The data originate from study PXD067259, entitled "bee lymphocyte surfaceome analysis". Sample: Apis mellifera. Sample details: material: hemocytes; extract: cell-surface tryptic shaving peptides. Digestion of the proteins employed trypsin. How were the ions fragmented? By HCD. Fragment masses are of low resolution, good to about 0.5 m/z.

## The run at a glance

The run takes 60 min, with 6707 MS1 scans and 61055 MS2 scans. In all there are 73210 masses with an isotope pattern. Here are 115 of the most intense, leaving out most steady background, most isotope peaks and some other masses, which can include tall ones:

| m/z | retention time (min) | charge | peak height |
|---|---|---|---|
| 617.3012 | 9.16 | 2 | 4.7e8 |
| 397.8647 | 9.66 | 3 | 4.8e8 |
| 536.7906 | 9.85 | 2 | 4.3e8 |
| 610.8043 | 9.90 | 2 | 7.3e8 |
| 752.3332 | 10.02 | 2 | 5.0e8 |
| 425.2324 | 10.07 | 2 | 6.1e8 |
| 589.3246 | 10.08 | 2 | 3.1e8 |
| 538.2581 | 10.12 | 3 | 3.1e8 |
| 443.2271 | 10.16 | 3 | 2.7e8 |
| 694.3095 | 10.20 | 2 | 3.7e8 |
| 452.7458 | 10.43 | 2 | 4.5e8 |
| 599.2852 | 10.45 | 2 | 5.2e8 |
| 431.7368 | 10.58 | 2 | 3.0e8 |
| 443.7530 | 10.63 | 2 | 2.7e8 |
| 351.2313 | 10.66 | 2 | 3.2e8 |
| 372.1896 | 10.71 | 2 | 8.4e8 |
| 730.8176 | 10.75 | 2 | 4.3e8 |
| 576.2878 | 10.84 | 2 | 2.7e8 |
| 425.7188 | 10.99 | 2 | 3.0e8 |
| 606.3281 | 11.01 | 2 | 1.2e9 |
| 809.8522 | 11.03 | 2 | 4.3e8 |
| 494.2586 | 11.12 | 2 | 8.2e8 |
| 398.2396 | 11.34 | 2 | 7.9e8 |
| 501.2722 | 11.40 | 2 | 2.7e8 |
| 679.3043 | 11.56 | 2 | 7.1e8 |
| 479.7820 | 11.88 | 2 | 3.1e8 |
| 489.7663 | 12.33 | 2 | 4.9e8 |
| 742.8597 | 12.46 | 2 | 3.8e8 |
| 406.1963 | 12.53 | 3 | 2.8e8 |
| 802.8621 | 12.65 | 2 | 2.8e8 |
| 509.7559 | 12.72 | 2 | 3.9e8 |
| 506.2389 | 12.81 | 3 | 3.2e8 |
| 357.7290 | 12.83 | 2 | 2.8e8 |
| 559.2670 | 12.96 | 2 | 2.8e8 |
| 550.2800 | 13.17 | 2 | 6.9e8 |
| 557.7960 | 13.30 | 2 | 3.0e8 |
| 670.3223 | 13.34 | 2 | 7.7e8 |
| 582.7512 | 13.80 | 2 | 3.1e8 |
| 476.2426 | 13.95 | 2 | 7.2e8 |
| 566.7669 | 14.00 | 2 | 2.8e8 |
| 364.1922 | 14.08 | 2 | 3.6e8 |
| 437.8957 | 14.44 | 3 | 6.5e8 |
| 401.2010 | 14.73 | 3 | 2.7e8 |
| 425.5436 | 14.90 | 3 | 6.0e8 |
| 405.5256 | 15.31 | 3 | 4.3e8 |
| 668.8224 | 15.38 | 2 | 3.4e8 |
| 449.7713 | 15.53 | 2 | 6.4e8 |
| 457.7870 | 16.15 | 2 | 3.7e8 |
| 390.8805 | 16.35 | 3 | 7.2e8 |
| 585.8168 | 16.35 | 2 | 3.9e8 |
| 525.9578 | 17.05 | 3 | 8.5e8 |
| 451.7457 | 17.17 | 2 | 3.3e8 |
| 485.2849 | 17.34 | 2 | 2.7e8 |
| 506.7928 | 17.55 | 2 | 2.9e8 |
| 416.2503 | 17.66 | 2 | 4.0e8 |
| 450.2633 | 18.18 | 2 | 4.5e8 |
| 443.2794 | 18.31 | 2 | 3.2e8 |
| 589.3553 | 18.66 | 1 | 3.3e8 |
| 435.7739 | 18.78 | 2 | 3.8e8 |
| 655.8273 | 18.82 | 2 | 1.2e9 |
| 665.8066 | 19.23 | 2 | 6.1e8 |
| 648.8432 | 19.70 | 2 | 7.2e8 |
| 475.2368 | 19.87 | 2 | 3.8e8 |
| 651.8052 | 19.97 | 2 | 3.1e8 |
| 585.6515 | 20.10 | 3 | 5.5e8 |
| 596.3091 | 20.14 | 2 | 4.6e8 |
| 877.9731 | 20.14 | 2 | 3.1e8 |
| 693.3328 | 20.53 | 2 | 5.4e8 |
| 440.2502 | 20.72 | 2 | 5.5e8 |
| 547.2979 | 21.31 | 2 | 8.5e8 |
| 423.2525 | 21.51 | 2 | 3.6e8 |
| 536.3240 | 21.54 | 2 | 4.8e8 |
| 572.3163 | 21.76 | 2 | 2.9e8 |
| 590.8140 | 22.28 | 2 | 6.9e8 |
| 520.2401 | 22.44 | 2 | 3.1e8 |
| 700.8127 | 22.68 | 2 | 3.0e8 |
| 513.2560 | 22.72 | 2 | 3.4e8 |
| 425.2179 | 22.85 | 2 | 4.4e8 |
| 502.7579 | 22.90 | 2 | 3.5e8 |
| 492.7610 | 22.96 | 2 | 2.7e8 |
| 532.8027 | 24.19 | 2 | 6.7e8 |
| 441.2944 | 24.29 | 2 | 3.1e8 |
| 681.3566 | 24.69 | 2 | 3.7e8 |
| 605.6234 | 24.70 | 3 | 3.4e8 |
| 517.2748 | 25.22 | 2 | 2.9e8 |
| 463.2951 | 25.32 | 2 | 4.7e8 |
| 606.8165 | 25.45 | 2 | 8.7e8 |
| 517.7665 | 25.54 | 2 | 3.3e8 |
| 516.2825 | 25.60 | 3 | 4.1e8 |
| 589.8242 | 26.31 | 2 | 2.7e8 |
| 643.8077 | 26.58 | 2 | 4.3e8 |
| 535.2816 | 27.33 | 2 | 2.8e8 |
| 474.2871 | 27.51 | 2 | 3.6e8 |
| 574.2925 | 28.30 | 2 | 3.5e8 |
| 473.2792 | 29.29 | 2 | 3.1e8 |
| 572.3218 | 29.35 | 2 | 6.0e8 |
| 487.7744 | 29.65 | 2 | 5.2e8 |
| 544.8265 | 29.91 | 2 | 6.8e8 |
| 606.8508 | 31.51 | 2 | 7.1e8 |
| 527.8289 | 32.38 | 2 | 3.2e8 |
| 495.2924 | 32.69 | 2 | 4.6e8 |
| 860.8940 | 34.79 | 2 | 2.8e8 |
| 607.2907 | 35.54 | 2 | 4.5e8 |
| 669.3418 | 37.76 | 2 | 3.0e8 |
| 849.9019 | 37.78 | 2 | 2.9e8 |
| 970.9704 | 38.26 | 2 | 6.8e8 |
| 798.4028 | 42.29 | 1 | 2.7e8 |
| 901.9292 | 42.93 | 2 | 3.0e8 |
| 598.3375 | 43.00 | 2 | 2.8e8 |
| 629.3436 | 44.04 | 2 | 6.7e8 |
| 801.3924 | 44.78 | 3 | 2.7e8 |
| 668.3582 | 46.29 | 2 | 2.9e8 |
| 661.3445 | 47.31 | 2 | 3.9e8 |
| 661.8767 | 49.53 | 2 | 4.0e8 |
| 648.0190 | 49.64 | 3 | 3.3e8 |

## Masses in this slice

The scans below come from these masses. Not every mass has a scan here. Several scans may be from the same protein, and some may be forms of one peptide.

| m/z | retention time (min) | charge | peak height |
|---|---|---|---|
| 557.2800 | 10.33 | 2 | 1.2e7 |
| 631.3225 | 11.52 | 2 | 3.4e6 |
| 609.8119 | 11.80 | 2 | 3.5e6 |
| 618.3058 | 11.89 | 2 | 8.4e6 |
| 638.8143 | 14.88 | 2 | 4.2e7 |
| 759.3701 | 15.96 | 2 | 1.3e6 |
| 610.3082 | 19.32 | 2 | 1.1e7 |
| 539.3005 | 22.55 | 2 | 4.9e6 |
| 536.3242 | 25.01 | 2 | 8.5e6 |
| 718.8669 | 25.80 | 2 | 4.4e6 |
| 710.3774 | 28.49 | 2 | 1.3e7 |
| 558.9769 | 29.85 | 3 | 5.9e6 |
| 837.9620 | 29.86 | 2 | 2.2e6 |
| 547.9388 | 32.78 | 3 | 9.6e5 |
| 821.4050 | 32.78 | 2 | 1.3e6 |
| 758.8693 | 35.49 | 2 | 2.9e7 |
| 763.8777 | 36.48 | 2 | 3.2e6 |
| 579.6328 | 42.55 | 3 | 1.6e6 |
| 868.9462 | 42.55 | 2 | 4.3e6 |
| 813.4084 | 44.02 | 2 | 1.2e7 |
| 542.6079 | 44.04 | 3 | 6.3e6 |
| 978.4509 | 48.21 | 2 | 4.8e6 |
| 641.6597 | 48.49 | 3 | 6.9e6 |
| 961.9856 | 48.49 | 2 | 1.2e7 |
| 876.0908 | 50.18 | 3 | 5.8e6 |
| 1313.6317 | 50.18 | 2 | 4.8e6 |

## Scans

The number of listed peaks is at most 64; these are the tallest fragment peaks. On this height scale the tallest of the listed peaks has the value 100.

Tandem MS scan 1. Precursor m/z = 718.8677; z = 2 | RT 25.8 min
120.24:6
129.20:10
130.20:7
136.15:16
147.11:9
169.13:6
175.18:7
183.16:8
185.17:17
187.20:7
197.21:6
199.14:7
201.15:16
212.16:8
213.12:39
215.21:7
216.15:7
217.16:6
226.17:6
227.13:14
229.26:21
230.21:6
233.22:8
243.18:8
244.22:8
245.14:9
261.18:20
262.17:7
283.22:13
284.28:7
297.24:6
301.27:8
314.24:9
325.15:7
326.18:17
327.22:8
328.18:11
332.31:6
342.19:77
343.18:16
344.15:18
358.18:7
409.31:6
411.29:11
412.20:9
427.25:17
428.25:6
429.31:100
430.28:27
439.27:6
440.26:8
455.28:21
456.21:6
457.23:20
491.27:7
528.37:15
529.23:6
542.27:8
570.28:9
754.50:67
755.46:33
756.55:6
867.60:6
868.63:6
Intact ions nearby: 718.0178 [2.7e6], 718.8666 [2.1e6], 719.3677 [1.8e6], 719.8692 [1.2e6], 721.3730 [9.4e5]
Fragment assignments: y1 147.11; y2 261.18; y3 332.31; y4 429.31; y5 528.37; y7 754.50; y8 867.60; b2 229.26; b3 326.18; b5 570.28; y1-H2O 129.20; y2-H2O 243.18; y2-NH3 244.22; y3-H2O 314.24; y4-H2O 411.29; a2 201.15; a5 542.27; y4 M+1 430.28; y5 M+1 529.23; y7 M+1 755.46
Best match: IDPDEIPEVPANK
Conf.: 99%
Protein: peptidylprolyl isomerase (LOC726826, A0A7M7MGG2)

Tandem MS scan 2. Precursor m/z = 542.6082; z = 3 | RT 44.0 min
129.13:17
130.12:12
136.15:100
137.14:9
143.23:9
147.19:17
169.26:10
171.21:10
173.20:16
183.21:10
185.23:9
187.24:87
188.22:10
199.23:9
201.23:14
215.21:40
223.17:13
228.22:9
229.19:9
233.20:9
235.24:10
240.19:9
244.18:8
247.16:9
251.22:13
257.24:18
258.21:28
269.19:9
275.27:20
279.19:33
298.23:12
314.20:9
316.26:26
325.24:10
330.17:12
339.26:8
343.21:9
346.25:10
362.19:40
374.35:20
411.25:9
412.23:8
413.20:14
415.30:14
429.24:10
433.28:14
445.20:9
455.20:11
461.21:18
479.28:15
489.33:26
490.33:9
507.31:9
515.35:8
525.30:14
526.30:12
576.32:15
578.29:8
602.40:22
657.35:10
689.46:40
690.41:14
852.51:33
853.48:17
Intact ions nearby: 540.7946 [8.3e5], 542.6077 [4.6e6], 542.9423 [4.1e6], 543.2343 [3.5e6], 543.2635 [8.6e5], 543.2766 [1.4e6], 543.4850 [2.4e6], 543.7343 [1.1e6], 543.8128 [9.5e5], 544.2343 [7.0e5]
Fragment assignments: y1 147.19; y2 275.27; y3 374.35; y4 489.33; y5 602.40; y6 689.46; y7 852.51; b2 215.21; b3 346.25; b4 461.21; b5 576.32; y1-H2O 129.13; y2-H2O 257.24; y2-NH3 258.21; b6-H2O 657.35; a2 187.24; a4 433.28; immonium Y 136.15; y4 M+1 490.33; y6 M+1 690.41; y7 M+1 853.48
Best match: TIMDDVVYSIDVQK
Conf.: 99%
Protein: Dolichyl-diphosphooligosaccharide--protein glycosyltransferase 48 kDa subunit (552051, A0A7M7IM62)

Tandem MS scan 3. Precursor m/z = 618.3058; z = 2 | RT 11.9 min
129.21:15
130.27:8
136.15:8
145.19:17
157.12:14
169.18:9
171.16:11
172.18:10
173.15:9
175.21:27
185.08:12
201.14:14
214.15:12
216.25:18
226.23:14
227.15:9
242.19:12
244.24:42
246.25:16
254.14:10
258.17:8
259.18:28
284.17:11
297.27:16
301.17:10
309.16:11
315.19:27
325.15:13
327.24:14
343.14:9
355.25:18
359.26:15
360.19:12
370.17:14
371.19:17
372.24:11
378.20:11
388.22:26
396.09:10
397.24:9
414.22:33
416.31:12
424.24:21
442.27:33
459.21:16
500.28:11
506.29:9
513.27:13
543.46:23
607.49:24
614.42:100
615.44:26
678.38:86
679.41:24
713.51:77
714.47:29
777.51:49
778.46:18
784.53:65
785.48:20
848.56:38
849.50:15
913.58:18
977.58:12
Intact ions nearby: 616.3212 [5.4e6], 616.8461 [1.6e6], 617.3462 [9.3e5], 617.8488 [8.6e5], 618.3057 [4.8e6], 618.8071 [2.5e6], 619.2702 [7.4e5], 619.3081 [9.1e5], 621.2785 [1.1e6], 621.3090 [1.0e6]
Fragment assignments: y1 175.21; y2 246.25; y3 359.26; y4 506.29; y5 607.49; y6 678.38; y7 777.51; y8 848.56; y9 977.58; b2 145.19; b3 259.18; b4 388.22; b5 459.21; b3-NH3 242.19; b4-H2O 370.17; b4-NH3 371.19; b5-NH3 442.27; y6 M+1 679.41; y7 M+1 778.46; y8 M+1 849.50
Best match: SGNEAVATM[+15.9949]IAR
Conf.: 99%
Protein: Dolichyl-diphosphooligosaccharide--protein glycosyltransferase 48 kDa subunit (552051, A0A7M7IM62)

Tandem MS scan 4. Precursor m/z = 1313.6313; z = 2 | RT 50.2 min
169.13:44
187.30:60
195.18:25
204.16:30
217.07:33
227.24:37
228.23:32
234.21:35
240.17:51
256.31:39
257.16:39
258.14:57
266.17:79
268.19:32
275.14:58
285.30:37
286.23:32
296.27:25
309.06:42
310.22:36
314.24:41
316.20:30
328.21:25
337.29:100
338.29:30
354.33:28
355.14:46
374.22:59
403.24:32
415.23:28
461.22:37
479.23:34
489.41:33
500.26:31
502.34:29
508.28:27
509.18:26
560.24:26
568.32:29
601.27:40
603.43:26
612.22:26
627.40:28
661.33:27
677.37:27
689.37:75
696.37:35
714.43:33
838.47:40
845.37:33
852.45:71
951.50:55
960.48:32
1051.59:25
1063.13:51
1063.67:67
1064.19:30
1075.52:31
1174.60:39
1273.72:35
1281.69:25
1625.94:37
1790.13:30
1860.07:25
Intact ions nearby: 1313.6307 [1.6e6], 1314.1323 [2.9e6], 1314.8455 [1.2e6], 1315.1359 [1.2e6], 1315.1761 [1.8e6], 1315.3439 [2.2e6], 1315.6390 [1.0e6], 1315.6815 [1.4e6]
Relative to scan 2, the neutral mass is about 1000.45 Da heavier. Shared peaks include scan 2's y2, y3, y4, y6 and y7.
Fragment assignments: y2 275.14; y3 374.22; y4 489.41; y6 689.37; y7 852.45; y8 951.50; y14 1625.94; y16 1860.07; y19²⁺ 1063.13; b5 502.34; b7 696.37; b9 838.47; b3-H2O 268.19; b4-H2O 355.14; a3 258.14
Best match: VGESEPPAAYTIMDDVVYSIDVQK
Conf.: 99%
Protein: Dolichyl-diphosphooligosaccharide--protein glycosyltransferase 48 kDa subunit (552051, A0A7M7IM62)

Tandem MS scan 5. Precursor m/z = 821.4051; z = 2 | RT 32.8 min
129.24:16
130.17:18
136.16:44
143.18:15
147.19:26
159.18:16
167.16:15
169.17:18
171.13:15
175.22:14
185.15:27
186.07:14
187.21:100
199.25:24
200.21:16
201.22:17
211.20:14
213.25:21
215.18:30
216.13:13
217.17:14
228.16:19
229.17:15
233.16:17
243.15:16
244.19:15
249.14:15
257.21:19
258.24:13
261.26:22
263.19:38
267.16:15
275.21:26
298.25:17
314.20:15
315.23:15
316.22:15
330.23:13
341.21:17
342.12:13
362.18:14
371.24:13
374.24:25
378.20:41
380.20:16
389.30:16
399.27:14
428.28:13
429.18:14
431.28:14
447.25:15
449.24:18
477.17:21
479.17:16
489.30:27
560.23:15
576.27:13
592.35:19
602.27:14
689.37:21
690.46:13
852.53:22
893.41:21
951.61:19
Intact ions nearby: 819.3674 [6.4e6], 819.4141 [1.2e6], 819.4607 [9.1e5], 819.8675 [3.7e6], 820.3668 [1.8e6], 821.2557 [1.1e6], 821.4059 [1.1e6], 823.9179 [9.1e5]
Against scan 2, this peptide measures about 15.99 Da heavier. Recurring here: scan 2's b2, y1, y2, y3, y4, y5, y6 and y7. Shifted by that mass: scan 2's b3 to 362.18, b4 to 477.17, b5 to 592.35.
Fragment assignments: y1 147.19; y2 275.21; y3 374.24; y4 489.30; y5 602.27; y6 689.37; y7 852.53; y8 951.61; b2 215.18; b3 362.18; b4 477.17; b5 592.35; y1-NH3 130.17; y2-H2O 257.21; a2 187.21; a4 449.24; immonium Y 136.16
Best match: TIM[+15.9949]DDVVYSIDVQK
Conf.: 99%
Protein: Dolichyl-diphosphooligosaccharide--protein glycosyltransferase 48 kDa subunit (552051, A0A7M7IM62)

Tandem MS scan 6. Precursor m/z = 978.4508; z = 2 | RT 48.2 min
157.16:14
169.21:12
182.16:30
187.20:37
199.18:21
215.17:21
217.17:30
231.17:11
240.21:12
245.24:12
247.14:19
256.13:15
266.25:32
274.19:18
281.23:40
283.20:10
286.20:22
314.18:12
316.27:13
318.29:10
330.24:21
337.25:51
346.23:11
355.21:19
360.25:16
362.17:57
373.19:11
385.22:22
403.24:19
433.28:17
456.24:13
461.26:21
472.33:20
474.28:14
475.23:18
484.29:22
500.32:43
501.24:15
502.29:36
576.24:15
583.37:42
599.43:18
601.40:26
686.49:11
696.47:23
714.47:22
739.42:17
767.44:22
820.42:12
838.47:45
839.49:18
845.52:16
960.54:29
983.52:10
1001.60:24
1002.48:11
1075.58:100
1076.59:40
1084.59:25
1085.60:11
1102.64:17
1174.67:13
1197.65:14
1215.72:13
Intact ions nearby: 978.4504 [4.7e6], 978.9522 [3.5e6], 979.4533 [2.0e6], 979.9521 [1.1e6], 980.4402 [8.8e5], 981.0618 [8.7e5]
Relative to scan 4, the neutral mass is about 670.36 Da lighter. Shared peaks include that scan's b5, b7 and b9. Moved by the same mass: that scan's y7 to 182.16 (y1 here), y8 to 281.23 (y2 here).
Fragment assignments: y1 182.16; y2 281.23; b2 157.16; b3 286.20; b4 373.19; b5 502.29; b6 599.43; b7 696.47; b8 767.44; b9 838.47; b10 1001.60; b11 1102.64; b12 1215.72; b4-H2O 355.21; b5-H2O 484.29; b9-H2O 820.42; b10-H2O 983.52; b11-H2O 1084.59; b12-H2O 1197.65; a5 474.28; a8 739.42; b9 M+1 839.49; b10 M+1 1002.48; b11-H2O M+1 1085.60
Best match: VGESEPPAAYTIMDDVVY
Conf.: 99%
Protein: Dolichyl-diphosphooligosaccharide--protein glycosyltransferase 48 kDa subunit (552051, A0A7M7IM62)

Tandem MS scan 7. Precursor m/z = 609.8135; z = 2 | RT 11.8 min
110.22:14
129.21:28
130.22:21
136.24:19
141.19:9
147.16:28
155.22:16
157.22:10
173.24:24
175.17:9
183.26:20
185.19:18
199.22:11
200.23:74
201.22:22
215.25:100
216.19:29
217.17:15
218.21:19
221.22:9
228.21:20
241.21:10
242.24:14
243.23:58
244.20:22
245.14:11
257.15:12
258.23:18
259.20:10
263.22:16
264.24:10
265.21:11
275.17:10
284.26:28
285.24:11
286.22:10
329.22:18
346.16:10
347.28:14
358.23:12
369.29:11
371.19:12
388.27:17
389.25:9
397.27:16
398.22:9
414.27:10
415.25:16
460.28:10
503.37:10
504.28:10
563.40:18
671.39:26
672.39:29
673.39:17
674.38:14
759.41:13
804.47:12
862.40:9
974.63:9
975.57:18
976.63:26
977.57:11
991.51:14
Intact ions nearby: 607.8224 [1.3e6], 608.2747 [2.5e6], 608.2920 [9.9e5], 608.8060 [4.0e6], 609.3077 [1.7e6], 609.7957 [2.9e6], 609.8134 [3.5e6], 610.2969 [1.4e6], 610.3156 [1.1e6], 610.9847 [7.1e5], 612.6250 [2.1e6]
Fragment assignments: y1 147.16; y2 218.21; y3 347.28; y5 563.40; y7 804.47; y9 976.63; b2 243.23; b4 415.25; y1-H2O 129.21; y2-H2O 200.23; y3-H2O 329.22; b4-H2O 397.27; a2 215.25; y9 M+1 977.57
Best match: LETALQSEEAK
Conf.: 99%
Protein: Uncharacterized protein LOC724402 isoform X1 (LOC724402, A0A7M7L2A8)

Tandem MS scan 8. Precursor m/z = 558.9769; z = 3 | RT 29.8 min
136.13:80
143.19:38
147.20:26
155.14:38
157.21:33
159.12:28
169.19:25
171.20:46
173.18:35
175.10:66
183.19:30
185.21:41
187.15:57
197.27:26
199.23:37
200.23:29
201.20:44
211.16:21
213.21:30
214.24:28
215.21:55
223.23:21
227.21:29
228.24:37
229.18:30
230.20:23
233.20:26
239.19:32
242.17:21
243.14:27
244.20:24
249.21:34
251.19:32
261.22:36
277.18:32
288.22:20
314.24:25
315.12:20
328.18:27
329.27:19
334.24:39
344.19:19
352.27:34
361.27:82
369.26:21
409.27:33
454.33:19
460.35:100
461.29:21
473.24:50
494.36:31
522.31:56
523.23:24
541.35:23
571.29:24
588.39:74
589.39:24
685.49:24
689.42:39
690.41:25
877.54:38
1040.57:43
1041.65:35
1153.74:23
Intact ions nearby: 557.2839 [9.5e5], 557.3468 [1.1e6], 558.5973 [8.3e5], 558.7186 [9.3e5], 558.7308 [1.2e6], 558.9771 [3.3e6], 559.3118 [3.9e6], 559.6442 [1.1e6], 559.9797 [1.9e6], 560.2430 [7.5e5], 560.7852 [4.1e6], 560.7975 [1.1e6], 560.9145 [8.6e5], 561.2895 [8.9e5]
Fragment assignments: y1 175.10; y3 361.27; y4 460.35; y5 588.39; y6 689.42; y8 877.54; y9 1040.57; y10 1153.74; b2 171.20; b5 522.31; y1-H2O 157.21; y3-NH3 344.19; y5-NH3 571.29; a2 143.19; immonium Y 136.13; y4 M+1 461.29; b5 M+1 523.23; y5 M+1 589.39; y9 M+1 1041.65
Best match: IGLTHLYSTTQVSVR
Conf.: 99%
Protein: Dolichyl-diphosphooligosaccharide--protein glycosyltransferase 48 kDa subunit (552051, A0A7M7IM62)

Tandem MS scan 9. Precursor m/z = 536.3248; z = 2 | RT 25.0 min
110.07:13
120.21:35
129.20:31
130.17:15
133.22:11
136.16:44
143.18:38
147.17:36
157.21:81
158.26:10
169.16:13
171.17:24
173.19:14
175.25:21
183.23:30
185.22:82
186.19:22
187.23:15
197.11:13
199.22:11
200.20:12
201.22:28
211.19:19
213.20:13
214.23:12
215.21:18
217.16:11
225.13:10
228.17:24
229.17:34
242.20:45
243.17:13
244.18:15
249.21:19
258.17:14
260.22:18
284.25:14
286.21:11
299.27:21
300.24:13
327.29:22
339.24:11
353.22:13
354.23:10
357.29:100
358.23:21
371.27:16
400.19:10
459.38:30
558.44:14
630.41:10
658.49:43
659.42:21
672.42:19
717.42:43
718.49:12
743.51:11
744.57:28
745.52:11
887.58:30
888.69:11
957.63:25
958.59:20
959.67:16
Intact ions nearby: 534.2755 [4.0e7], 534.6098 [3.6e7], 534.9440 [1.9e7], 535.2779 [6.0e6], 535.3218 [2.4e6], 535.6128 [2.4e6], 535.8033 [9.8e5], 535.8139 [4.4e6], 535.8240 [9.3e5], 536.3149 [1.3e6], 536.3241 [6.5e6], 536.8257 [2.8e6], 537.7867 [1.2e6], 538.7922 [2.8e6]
Fragment assignments: y1 147.17; y2 260.22; y3 357.29; y6 630.41; y7 717.42; y9 887.58; y10 958.59; b2 185.22; b3 242.20; y1-H2O 129.20; y3-H2O 339.24; a2 157.21; a4 327.29; y3 M+1 358.23; y7 M+1 718.49; y9 M+1 888.69; y10 M+1 959.67
Best match: LAGISSSVPIK
Conf.: 99%
Protein: Uncharacterized protein LOC724402 isoform X1 (LOC724402, A0A7M7L2A8)

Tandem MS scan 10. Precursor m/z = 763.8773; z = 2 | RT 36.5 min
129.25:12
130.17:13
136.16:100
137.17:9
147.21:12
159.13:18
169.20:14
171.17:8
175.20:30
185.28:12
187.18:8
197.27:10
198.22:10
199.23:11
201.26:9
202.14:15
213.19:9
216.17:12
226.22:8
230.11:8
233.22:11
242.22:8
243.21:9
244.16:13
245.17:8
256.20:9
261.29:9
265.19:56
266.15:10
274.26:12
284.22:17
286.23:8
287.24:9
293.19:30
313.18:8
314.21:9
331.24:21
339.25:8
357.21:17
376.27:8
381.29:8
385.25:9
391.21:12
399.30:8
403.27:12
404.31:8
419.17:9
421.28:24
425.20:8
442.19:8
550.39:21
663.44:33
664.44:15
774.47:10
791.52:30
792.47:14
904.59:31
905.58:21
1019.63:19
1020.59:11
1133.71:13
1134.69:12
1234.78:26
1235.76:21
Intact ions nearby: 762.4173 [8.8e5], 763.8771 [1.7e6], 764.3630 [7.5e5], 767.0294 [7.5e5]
Fragment assignments: y1 175.20; y2 274.26; y3 421.28; y4 550.39; y5 663.44; y6 791.52; y7 904.59; y8 1019.63; y9 1133.71; y10 1234.78; b2 293.19; y2-H2O 256.20; y3-H2O 403.27; y6-NH3 774.47; b3-H2O 376.27; a2 265.19; y5 M+1 664.44; y6 M+1 792.47; y7 M+1 905.58; y8 M+1 1020.59; y9 M+1 1134.69; y10 M+1 1235.76
Best match: YETNDLQLEFVR
Conf.: 99%
Protein: Dolichyl-diphosphooligosaccharide--protein glycosyltransferase 48 kDa subunit (552051, A0A7M7IM62)

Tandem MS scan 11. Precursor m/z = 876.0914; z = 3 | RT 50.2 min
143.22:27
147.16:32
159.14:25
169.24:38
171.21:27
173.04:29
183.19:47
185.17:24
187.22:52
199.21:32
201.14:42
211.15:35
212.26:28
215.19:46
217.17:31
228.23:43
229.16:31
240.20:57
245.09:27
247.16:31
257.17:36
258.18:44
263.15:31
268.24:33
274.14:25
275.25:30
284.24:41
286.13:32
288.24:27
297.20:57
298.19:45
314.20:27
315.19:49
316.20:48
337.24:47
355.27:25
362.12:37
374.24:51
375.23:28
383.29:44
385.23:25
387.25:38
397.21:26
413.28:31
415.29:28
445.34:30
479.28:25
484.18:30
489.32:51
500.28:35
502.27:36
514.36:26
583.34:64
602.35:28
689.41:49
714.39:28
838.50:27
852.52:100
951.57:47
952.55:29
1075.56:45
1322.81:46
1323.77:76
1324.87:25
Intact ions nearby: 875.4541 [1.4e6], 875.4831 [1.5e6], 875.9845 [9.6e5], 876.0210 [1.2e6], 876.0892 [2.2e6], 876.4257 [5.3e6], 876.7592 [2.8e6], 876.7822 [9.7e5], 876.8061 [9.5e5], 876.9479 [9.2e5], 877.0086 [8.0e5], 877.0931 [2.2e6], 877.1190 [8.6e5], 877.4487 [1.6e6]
Same neutral mass as scan 4, in a different charge state and at about the same time. Shared peaks include scan 4's b5, y2, y3, y4, y6, y7 and y8.
Fragment assignments: y1 147.16; y2 275.25; y3 374.24; y4 489.32; y4²⁺ 245.09; y5 602.35; y6 689.41; y7 852.52; y8 951.57; y10²⁺ 583.34; b3 286.13; b5 502.27; y2-H2O 257.17; b4-H2O 355.27; b5-H2O 484.18; a3 258.18; b9 or b16²⁺ 838.50; y8 M+1 952.55
Best match: VGESEPPAAYTIMDDVVYSIDVQK
Conf.: 99%
Protein: Dolichyl-diphosphooligosaccharide--protein glycosyltransferase 48 kDa subunit (552051, A0A7M7IM62)

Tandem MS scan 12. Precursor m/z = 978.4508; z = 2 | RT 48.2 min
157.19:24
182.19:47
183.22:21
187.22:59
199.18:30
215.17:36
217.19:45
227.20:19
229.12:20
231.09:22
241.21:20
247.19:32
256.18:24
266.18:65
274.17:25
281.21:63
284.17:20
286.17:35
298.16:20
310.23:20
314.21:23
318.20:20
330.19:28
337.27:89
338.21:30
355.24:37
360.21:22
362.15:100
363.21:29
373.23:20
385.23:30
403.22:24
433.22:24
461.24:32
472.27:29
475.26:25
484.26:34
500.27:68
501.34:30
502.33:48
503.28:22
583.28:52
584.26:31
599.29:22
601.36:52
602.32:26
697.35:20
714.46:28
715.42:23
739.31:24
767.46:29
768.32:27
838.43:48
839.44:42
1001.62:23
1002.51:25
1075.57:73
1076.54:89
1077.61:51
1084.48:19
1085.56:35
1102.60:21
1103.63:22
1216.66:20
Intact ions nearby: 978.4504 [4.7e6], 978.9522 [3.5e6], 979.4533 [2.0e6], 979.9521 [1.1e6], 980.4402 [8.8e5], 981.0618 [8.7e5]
The same precursor as scan 6 and at about the same time. Recurring here: scan 6's b5, b6, b8, b9, b10, b11, y1 and y2.
Fragment assignments: y1 182.19; y2 281.21; b2 157.19; b3 286.17; b4 373.23; b5 502.33; b6 599.29; b8 767.46; b9 838.43; b10 1001.62; b11 1102.60; b4-H2O 355.24; b5-H2O 484.26; b11-H2O 1084.48; a8 739.31; b5 M+1 503.28
Best match: VGESEPPAAYTIMDDVVY
Conf.: 99%
Protein: Dolichyl-diphosphooligosaccharide--protein glycosyltransferase 48 kDa subunit (552051, A0A7M7IM62)

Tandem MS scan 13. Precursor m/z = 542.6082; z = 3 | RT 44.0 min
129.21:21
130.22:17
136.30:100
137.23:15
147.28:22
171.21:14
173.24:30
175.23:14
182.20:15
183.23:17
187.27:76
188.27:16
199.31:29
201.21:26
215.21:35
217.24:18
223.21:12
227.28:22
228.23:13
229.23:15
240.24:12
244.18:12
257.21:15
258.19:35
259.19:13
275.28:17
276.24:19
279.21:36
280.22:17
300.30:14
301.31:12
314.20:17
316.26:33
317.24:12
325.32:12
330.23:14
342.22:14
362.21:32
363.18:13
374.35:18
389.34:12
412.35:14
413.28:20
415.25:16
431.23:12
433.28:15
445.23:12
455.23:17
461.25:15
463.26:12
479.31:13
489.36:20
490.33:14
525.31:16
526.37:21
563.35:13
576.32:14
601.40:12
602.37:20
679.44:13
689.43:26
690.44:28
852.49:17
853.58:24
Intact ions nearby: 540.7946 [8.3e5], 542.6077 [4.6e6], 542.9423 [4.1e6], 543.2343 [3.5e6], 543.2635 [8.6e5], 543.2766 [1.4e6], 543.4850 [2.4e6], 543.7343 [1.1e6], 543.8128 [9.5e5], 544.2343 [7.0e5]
The same precursor as scan 2 and at about the same time. The peaks in common include that scan's b5, y1, y2, y3, y4, y5, y6 and y7.
Fragment assignments: y1 147.28; y2 275.28; y3 374.35; y4 489.36; y5 602.37; y6 689.43; y7 852.49; b2 215.21; b4 461.25; b5 576.32; y1-H2O 129.21; y2-H2O 257.21; y2-NH3 258.19; a2 187.27; a4 433.28; immonium Y 136.30
Best match: TIMDDVVYSIDVQK
Conf.: 99%
Protein: Dolichyl-diphosphooligosaccharide--protein glycosyltransferase 48 kDa subunit (552051, A0A7M7IM62)

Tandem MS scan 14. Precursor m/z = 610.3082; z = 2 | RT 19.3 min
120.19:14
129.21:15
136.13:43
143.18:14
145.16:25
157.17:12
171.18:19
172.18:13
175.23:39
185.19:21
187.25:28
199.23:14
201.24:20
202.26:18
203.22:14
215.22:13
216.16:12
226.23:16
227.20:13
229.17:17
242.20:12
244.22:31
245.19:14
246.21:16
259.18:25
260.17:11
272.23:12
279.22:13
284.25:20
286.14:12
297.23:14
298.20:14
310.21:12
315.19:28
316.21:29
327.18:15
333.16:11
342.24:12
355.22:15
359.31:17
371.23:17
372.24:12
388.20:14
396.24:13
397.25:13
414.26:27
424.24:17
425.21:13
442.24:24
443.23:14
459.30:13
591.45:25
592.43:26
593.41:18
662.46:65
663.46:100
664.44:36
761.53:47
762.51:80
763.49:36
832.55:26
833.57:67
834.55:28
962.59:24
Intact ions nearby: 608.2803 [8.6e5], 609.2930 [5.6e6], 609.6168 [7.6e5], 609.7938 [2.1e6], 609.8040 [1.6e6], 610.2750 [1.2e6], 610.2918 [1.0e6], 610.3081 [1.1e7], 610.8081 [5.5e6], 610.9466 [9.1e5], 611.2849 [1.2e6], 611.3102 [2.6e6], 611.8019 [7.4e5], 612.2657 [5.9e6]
Against scan 3, this peptide measures about 16.00 Da lighter. Shared peaks include scan 3's b2, b3, b4, b5, y1, y2 and y3. Shifted by that mass: scan 3's y5 to 591.45, y6 to 662.46, y7 to 761.53, y8 to 832.55.
Fragment assignments: y1 175.23; y2 246.21; y3 359.31; y5 591.45; y6 662.46; y7 761.53; y8 832.55; b2 145.16; b3 259.18; b4 388.20; b5 459.30; y1-H2O 157.17; y2-NH3 229.17; b3-NH3 242.20; b4-NH3 371.23; b5-NH3 442.24
Best match: SGNEAVATMIAR
Conf.: 99%
Protein: Dolichyl-diphosphooligosaccharide--protein glycosyltransferase 48 kDa subunit (552051, A0A7M7IM62)

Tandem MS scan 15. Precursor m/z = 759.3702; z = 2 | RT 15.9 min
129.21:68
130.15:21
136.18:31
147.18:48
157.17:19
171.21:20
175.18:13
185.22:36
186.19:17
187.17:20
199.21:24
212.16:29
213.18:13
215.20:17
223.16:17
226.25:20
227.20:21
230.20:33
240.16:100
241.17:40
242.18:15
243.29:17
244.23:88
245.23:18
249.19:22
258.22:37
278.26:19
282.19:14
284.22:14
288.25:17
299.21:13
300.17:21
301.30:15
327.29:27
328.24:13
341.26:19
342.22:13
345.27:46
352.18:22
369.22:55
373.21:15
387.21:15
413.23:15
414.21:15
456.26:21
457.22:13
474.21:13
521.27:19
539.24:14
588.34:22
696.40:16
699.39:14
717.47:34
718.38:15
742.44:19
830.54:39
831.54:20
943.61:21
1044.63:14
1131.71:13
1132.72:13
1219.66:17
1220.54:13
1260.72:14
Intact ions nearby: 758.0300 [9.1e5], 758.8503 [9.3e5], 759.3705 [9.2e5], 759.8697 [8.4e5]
Fragment assignments: y1 147.18; y2 244.23; y3 345.27; y5 588.34; y6 717.47; y7 830.54; y8 943.61; y9 1044.63; y10 1131.71; y11 1260.72; b2 258.22; b3 387.21; y1-H2O 129.21; y2-H2O 226.25; y2-NH3 227.20; y3-H2O 327.29; y6-H2O 699.39; b2-H2O 240.16; b3-H2O 369.22; b4-H2O 456.26; a2 230.20; b4 or y4 474.21; y6 M+1 718.38; y7 M+1 831.54
Best match: EQESTIIENETPK
Conf.: 99%
Protein: Uncharacterized protein LOC724402 isoform X1 (LOC724402, A0A7M7L2A8)

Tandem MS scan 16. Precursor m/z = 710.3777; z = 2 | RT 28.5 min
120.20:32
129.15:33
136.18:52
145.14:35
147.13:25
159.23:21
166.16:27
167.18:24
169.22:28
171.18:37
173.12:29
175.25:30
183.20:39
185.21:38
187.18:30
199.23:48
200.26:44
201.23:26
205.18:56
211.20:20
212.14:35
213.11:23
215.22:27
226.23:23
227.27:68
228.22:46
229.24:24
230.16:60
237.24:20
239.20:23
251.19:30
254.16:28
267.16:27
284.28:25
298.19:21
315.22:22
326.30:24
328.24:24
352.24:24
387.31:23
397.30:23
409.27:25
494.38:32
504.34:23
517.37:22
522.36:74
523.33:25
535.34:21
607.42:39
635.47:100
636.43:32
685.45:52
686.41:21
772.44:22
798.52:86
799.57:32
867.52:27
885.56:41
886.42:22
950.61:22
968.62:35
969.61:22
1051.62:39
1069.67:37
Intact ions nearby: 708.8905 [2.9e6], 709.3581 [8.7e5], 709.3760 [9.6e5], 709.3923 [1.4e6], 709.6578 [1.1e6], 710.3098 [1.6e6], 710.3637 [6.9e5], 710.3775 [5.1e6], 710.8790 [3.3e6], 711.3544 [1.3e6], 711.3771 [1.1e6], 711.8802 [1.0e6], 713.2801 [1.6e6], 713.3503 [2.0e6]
Compared with scan 8, the neutral mass is about 255.17 Da lighter. Shared peaks include scan 8's b2 and b5. Moved by the same mass: that scan's y4 to 205.18 (y2 here).
Fragment assignments: y2 205.18; y5 535.34; b2 171.18; b3 284.28; b5 522.36; b6 635.47; b7 798.52; b8 885.56; y3-H2O 315.22; y5-H2O 517.37; b5-H2O 504.34; b8-H2O 867.52; b9-H2O 968.62; b10-H2O 1069.67; immonium Y 136.18; b5 M+1 523.33; b6 M+1 636.43; b7 M+1 799.57; b8 M+1 886.42; b9-H2O M+1 969.61
Best match: IGLTHLYSTTQVS
Conf.: 99%
Protein: Dolichyl-diphosphooligosaccharide--protein glycosyltransferase 48 kDa subunit (552051, A0A7M7IM62)

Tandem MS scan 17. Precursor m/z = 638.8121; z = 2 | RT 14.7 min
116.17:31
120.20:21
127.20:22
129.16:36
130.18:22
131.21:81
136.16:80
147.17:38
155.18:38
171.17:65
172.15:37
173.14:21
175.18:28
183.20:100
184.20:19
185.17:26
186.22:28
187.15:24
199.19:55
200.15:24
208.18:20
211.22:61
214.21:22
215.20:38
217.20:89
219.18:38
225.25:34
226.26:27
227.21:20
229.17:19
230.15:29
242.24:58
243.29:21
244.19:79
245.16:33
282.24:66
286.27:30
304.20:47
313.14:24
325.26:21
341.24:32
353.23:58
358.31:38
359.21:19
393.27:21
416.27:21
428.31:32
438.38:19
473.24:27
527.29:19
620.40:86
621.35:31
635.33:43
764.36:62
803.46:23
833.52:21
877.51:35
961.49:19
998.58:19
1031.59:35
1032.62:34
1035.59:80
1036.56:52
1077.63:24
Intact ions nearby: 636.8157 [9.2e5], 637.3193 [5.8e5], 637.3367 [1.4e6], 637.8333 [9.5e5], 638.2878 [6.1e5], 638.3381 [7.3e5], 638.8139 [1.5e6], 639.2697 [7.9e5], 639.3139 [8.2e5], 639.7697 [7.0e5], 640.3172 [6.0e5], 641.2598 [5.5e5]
Fragment assignments: y1 147.17; y2 244.19; y3 358.31; y4 473.24; y5 620.40; y7 833.52; y9 1035.59; b2 242.24; y1-H2O 129.16; b2-NH3 225.25; a2 214.21; a4 416.27; immonium F 120.20; y5 M+1 621.35; y9 M+1 1036.56
Best match: IQSDNVFDNPK
Conf.: 99%
Protein: Uncharacterized protein LOC724402 isoform X1 (LOC724402, A0A7M7L2A8)

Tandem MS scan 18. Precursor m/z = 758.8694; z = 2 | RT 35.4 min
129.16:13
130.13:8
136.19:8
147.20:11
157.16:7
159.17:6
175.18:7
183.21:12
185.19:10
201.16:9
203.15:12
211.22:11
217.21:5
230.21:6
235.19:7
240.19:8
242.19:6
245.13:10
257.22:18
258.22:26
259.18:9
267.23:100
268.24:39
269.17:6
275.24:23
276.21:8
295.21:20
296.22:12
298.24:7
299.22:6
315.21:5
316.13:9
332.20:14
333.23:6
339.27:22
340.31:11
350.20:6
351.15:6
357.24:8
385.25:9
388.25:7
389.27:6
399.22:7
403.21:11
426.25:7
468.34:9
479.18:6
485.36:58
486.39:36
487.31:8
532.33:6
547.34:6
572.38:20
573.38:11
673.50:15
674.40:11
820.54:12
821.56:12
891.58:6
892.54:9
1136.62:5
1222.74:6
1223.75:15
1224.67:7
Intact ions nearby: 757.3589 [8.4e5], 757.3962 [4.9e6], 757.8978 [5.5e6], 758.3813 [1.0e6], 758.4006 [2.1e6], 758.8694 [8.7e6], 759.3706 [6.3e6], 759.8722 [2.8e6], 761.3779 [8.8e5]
Fragment assignments: y1 147.20; y2 275.24; y3 388.25; y4 485.36; y5 572.38; y6 673.50; y7 820.54; y8 891.58; y11 1222.74; b2 295.21; y1-H2O 129.16; y2-H2O 257.22; y2-NH3 258.22; y4-NH3 468.34; b4-H2O 479.18; a2 267.23
Best match: FFSDEAFTSPIQK
Conf.: 99%
Protein: Dolichyl-diphosphooligosaccharide--protein glycosyltransferase 48 kDa subunit (552051, A0A7M7IM62)

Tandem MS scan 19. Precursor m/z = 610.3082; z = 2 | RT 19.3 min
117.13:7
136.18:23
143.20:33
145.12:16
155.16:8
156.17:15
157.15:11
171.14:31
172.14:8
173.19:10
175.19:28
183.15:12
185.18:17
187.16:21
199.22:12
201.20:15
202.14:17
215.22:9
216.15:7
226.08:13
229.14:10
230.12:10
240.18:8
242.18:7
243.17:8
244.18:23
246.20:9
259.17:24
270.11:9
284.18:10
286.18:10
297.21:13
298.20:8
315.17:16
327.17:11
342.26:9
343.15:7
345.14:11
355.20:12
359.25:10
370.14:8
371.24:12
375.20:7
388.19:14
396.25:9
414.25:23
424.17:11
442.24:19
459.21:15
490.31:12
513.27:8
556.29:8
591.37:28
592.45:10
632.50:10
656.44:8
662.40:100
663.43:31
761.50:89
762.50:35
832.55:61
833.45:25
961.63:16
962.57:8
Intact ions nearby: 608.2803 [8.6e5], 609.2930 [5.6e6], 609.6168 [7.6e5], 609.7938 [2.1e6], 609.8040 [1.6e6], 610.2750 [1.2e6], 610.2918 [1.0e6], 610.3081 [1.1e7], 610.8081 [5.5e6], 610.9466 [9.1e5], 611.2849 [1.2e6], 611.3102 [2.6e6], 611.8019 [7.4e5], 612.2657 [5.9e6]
Same precursor as scan 14 and at about the same time. The peaks in common include scan 14's b5, y1, y2, y3, y5, y6, y7 and y8.
Fragment assignments: y1 175.19; y2 246.20; y3 359.25; y4 490.31; y5 591.37; y6 662.40; y7 761.50; y8 832.55; y9 961.63; b2 145.12; b3 259.17; b4 388.19; b5 459.21; y2-NH3 229.14; y3-NH3 342.26; b3-NH3 242.18; b4-H2O 370.14; b4-NH3 371.24; b5-NH3 442.24; a2 117.13; y5 M+1 592.45; y6 M+1 663.43; y7 M+1 762.50; y8 M+1 833.45; y9 M+1 962.57
Best match: SGNEAVATMIAR
Conf.: 99%
Protein: Dolichyl-diphosphooligosaccharide--protein glycosyltransferase 48 kDa subunit (552051, A0A7M7IM62)

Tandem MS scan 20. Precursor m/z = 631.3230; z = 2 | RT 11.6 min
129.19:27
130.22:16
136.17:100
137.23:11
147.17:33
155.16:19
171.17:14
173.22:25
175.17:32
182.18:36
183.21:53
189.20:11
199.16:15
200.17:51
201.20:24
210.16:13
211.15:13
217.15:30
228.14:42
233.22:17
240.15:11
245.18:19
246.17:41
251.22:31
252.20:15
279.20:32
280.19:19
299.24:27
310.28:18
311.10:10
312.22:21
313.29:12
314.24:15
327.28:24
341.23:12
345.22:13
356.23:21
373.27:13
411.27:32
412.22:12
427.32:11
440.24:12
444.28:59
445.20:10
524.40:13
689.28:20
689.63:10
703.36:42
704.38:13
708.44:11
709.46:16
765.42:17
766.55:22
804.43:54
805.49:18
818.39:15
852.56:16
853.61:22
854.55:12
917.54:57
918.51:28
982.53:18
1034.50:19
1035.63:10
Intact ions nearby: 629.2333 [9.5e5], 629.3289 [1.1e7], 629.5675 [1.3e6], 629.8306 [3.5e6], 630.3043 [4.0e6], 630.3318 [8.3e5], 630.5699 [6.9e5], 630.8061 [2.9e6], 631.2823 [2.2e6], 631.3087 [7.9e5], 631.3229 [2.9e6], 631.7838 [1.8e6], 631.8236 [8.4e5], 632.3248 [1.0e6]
Fragment assignments: y1 175.17; y3 373.27; y4 444.28; y7 703.36; y8 804.43; y9 917.54; b3 246.17; b4 345.22; b9 818.39; y3-NH3 356.23; y4-NH3 427.32; b3-H2O 228.14; b4-H2O 327.28; b5-H2O 440.24; y4 M+1 445.20; y7 M+1 704.38; y8 M+1 805.49; y9 M+1 918.51
Best match: SGTVLTGSDAPTR
Conf.: 99%
Protein: Uncharacterized protein LOC724402 isoform X1 (LOC724402, A0A7M7L2A8)

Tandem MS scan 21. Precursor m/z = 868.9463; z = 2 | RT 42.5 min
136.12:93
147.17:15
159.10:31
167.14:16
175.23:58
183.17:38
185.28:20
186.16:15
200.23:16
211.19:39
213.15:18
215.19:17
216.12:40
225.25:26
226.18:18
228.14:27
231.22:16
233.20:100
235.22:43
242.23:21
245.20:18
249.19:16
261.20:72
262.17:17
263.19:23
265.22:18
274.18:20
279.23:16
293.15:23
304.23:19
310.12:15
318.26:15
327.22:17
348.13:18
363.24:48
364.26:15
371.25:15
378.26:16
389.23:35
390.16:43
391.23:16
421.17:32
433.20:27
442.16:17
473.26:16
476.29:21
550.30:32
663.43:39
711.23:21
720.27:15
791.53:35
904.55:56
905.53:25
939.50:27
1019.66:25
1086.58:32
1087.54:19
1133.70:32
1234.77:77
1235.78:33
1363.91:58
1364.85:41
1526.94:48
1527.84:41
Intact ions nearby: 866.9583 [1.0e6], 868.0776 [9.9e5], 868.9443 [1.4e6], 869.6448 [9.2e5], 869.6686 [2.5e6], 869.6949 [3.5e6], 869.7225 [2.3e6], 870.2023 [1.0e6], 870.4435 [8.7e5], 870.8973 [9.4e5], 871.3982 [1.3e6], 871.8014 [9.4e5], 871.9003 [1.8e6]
Against scan 10, the neutral mass is about 210.14 Da heavier. Recurring here: scan 10's y3, y4, y5, y6, y7, y8, y9 and y10.
Fragment assignments: y1 175.23; y2 274.18; y3 421.17; y4 550.30; y5 663.43; y6 791.53; y7 904.55; y8 1019.66; y9 1133.70; y10 1234.77; y11 1363.91; y12 1526.94; b2 211.19; a2 183.17; immonium Y 136.12; y7 M+1 905.53; y10 M+1 1235.78; y11 M+1 1364.85; y12 M+1 1527.84
Best match: IPYETNDLQLEFVR
Conf.: 99%
Protein: Dolichyl-diphosphooligosaccharide--protein glycosyltransferase 48 kDa subunit (552051, A0A7M7IM62)

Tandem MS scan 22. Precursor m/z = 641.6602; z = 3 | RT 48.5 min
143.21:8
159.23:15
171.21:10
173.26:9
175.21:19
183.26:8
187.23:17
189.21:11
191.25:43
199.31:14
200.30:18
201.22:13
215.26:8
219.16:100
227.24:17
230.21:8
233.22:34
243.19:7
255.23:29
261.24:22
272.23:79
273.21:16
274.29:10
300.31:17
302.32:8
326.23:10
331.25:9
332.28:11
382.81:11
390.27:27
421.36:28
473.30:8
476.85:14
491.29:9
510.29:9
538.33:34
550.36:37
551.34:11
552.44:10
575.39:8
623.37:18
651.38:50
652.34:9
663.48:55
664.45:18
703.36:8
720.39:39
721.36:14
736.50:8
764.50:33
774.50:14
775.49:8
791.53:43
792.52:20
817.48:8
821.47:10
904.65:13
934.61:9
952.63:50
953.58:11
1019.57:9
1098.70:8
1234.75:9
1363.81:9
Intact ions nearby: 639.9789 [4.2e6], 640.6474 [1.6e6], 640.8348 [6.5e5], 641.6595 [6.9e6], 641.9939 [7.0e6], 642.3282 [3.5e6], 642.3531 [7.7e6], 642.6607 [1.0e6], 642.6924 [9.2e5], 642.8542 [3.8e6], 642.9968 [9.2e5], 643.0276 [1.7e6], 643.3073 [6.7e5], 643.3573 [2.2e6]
Relative to scan 21, this peptide measures about 186.08 Da heavier. Shared peaks include that scan's y2, y3, y4, y5, y6, y7, y10 and y11.
Fragment assignments: y1 175.21; y2 274.29; y3 421.36; y4 550.36; y5 663.48; y5²⁺ 332.28; y6 791.53; y7 904.65; y10 1234.75; y11 1363.81; b2 300.31; b3²⁺ 199.31; y6-NH3 774.50; a2 272.23; b8²⁺ or y8²⁺ 510.29; b8 or y8 1019.57; immonium W 159.23; y4 M+1 551.34; y5 M+1 664.45; y6-NH3 M+1 775.49; y6 M+1 792.52
Best match: WIPYETNDLQLEFVR
Conf.: 99%
Protein: Dolichyl-diphosphooligosaccharide--protein glycosyltransferase 48 kDa subunit (552051, A0A7M7IM62)

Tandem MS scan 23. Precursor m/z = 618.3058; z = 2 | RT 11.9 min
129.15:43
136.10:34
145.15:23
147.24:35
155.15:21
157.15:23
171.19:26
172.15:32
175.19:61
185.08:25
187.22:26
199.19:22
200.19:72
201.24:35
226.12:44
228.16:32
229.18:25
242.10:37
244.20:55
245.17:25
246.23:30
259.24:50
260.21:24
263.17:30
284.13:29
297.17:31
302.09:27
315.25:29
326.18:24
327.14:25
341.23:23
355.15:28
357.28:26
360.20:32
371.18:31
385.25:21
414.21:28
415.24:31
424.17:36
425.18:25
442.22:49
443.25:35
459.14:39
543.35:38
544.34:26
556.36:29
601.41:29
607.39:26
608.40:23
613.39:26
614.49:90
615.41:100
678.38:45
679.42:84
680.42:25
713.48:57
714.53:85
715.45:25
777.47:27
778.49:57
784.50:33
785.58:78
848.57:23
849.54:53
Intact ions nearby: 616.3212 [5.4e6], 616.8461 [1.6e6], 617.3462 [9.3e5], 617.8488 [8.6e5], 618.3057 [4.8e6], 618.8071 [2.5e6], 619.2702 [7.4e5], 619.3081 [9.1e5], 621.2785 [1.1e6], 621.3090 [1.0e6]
Same precursor as scan 3 and at about the same time. Shared peaks include scan 3's b3, b5, y1, y2, y5, y6, y7 and y8.
Fragment assignments: y1 175.19; y2 246.23; y5 607.39; y6 678.38; y7 777.47; y8 848.57; b2 145.15; b3 259.24; b5 459.14; y1-H2O 157.15; y2-H2O 228.16; y3-H2O 341.23; b3-NH3 242.10; b4-NH3 371.18; b5-NH3 442.22
Best match: SGNEAVATM[+15.9949]IAR
Conf.: 99%
Protein: Dolichyl-diphosphooligosaccharide--protein glycosyltransferase 48 kDa subunit (552051, A0A7M7IM62)

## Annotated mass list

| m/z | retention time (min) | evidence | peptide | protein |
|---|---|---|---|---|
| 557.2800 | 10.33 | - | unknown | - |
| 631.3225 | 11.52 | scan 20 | SGTVLTGSDAPTR | Uncharacterized protein LOC724402 isoform X1 (A0A7M7L2A8) |
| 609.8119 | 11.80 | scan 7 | LETALQSEEAK | Uncharacterized protein LOC724402 isoform X1 (A0A7M7L2A8) |
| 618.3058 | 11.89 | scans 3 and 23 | SGNEAVATM[+15.9949]IAR | Dolichyl-diphosphooligosaccharide--protein glycosyltransferase 48 kDa subunit (A0A7M7IM62) |
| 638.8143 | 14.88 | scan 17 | IQSDNVFDNPK | Uncharacterized protein LOC724402 isoform X1 (A0A7M7L2A8) |
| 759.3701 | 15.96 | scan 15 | EQESTIIENETPK | Uncharacterized protein LOC724402 isoform X1 (A0A7M7L2A8) |
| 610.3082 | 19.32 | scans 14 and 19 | SGNEAVATMIAR | Dolichyl-diphosphooligosaccharide--protein glycosyltransferase 48 kDa subunit (A0A7M7IM62) |
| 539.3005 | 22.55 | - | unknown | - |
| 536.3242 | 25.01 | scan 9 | LAGISSSVPIK | Uncharacterized protein LOC724402 isoform X1 (A0A7M7L2A8) |
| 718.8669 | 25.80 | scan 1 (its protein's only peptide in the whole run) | IDPDEIPEVPANK | peptidylprolyl isomerase (A0A7M7MGG2) (rests on one peptide) |
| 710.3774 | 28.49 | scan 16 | IGLTHLYSTTQVS | Dolichyl-diphosphooligosaccharide--protein glycosyltransferase 48 kDa subunit (A0A7M7IM62) |
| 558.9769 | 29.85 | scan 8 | IGLTHLYSTTQVSVR | Dolichyl-diphosphooligosaccharide--protein glycosyltransferase 48 kDa subunit (A0A7M7IM62) |
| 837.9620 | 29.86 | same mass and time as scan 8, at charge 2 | IGLTHLYSTTQVSVR | Dolichyl-diphosphooligosaccharide--protein glycosyltransferase 48 kDa subunit (A0A7M7IM62) |
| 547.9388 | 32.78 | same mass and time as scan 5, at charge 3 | TIM[+15.9949]DDVVYSIDVQK | Dolichyl-diphosphooligosaccharide--protein glycosyltransferase 48 kDa subunit (A0A7M7IM62) |
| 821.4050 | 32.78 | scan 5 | TIM[+15.9949]DDVVYSIDVQK | Dolichyl-diphosphooligosaccharide--protein glycosyltransferase 48 kDa subunit (A0A7M7IM62) |
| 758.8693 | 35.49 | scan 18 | FFSDEAFTSPIQK | Dolichyl-diphosphooligosaccharide--protein glycosyltransferase 48 kDa subunit (A0A7M7IM62) |
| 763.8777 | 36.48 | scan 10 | YETNDLQLEFVR | Dolichyl-diphosphooligosaccharide--protein glycosyltransferase 48 kDa subunit (A0A7M7IM62) |
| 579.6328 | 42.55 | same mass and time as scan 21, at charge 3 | IPYETNDLQLEFVR | Dolichyl-diphosphooligosaccharide--protein glycosyltransferase 48 kDa subunit (A0A7M7IM62) |
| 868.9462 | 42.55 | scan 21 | IPYETNDLQLEFVR | Dolichyl-diphosphooligosaccharide--protein glycosyltransferase 48 kDa subunit (A0A7M7IM62) |
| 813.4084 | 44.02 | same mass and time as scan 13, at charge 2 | TIMDDVVYSIDVQK | Dolichyl-diphosphooligosaccharide--protein glycosyltransferase 48 kDa subunit (A0A7M7IM62) |
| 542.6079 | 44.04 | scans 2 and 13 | TIMDDVVYSIDVQK | Dolichyl-diphosphooligosaccharide--protein glycosyltransferase 48 kDa subunit (A0A7M7IM62) |
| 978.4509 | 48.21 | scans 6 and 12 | VGESEPPAAYTIMDDVVY | Dolichyl-diphosphooligosaccharide--protein glycosyltransferase 48 kDa subunit (A0A7M7IM62) |
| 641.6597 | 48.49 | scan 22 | WIPYETNDLQLEFVR | Dolichyl-diphosphooligosaccharide--protein glycosyltransferase 48 kDa subunit (A0A7M7IM62) |
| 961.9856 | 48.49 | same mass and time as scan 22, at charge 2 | WIPYETNDLQLEFVR | Dolichyl-diphosphooligosaccharide--protein glycosyltransferase 48 kDa subunit (A0A7M7IM62) |
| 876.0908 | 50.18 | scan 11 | VGESEPPAAYTIMDDVVYSIDVQK | Dolichyl-diphosphooligosaccharide--protein glycosyltransferase 48 kDa subunit (A0A7M7IM62) |
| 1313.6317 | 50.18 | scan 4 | VGESEPPAAYTIMDDVVYSIDVQK | Dolichyl-diphosphooligosaccharide--protein glycosyltransferase 48 kDa subunit (A0A7M7IM62) |

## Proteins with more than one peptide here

- Scans 2, 3, 4, 5, 6, 8, 10, 11, 12, 13, 14, 16, 18, 19, 21, 22 and 23: 10 peptides of Dolichyl-diphosphooligosaccharide--protein glycosyltransferase 48 kDa subunit (552051, A0A7M7IM62). These scans cover residues 239-251, 261-272, 291-314, 320-334 and 373-387 of its 434 residues.
- Scans 7, 9, 15, 17 and 20: 5 peptides of Uncharacterized protein LOC724402 isoform X1 (LOC724402, A0A7M7L2A8). These scans cover residues 107-117, 1052-1062, 1164-1176, 1788-1800 and 1952-1962 of its 2491 residues.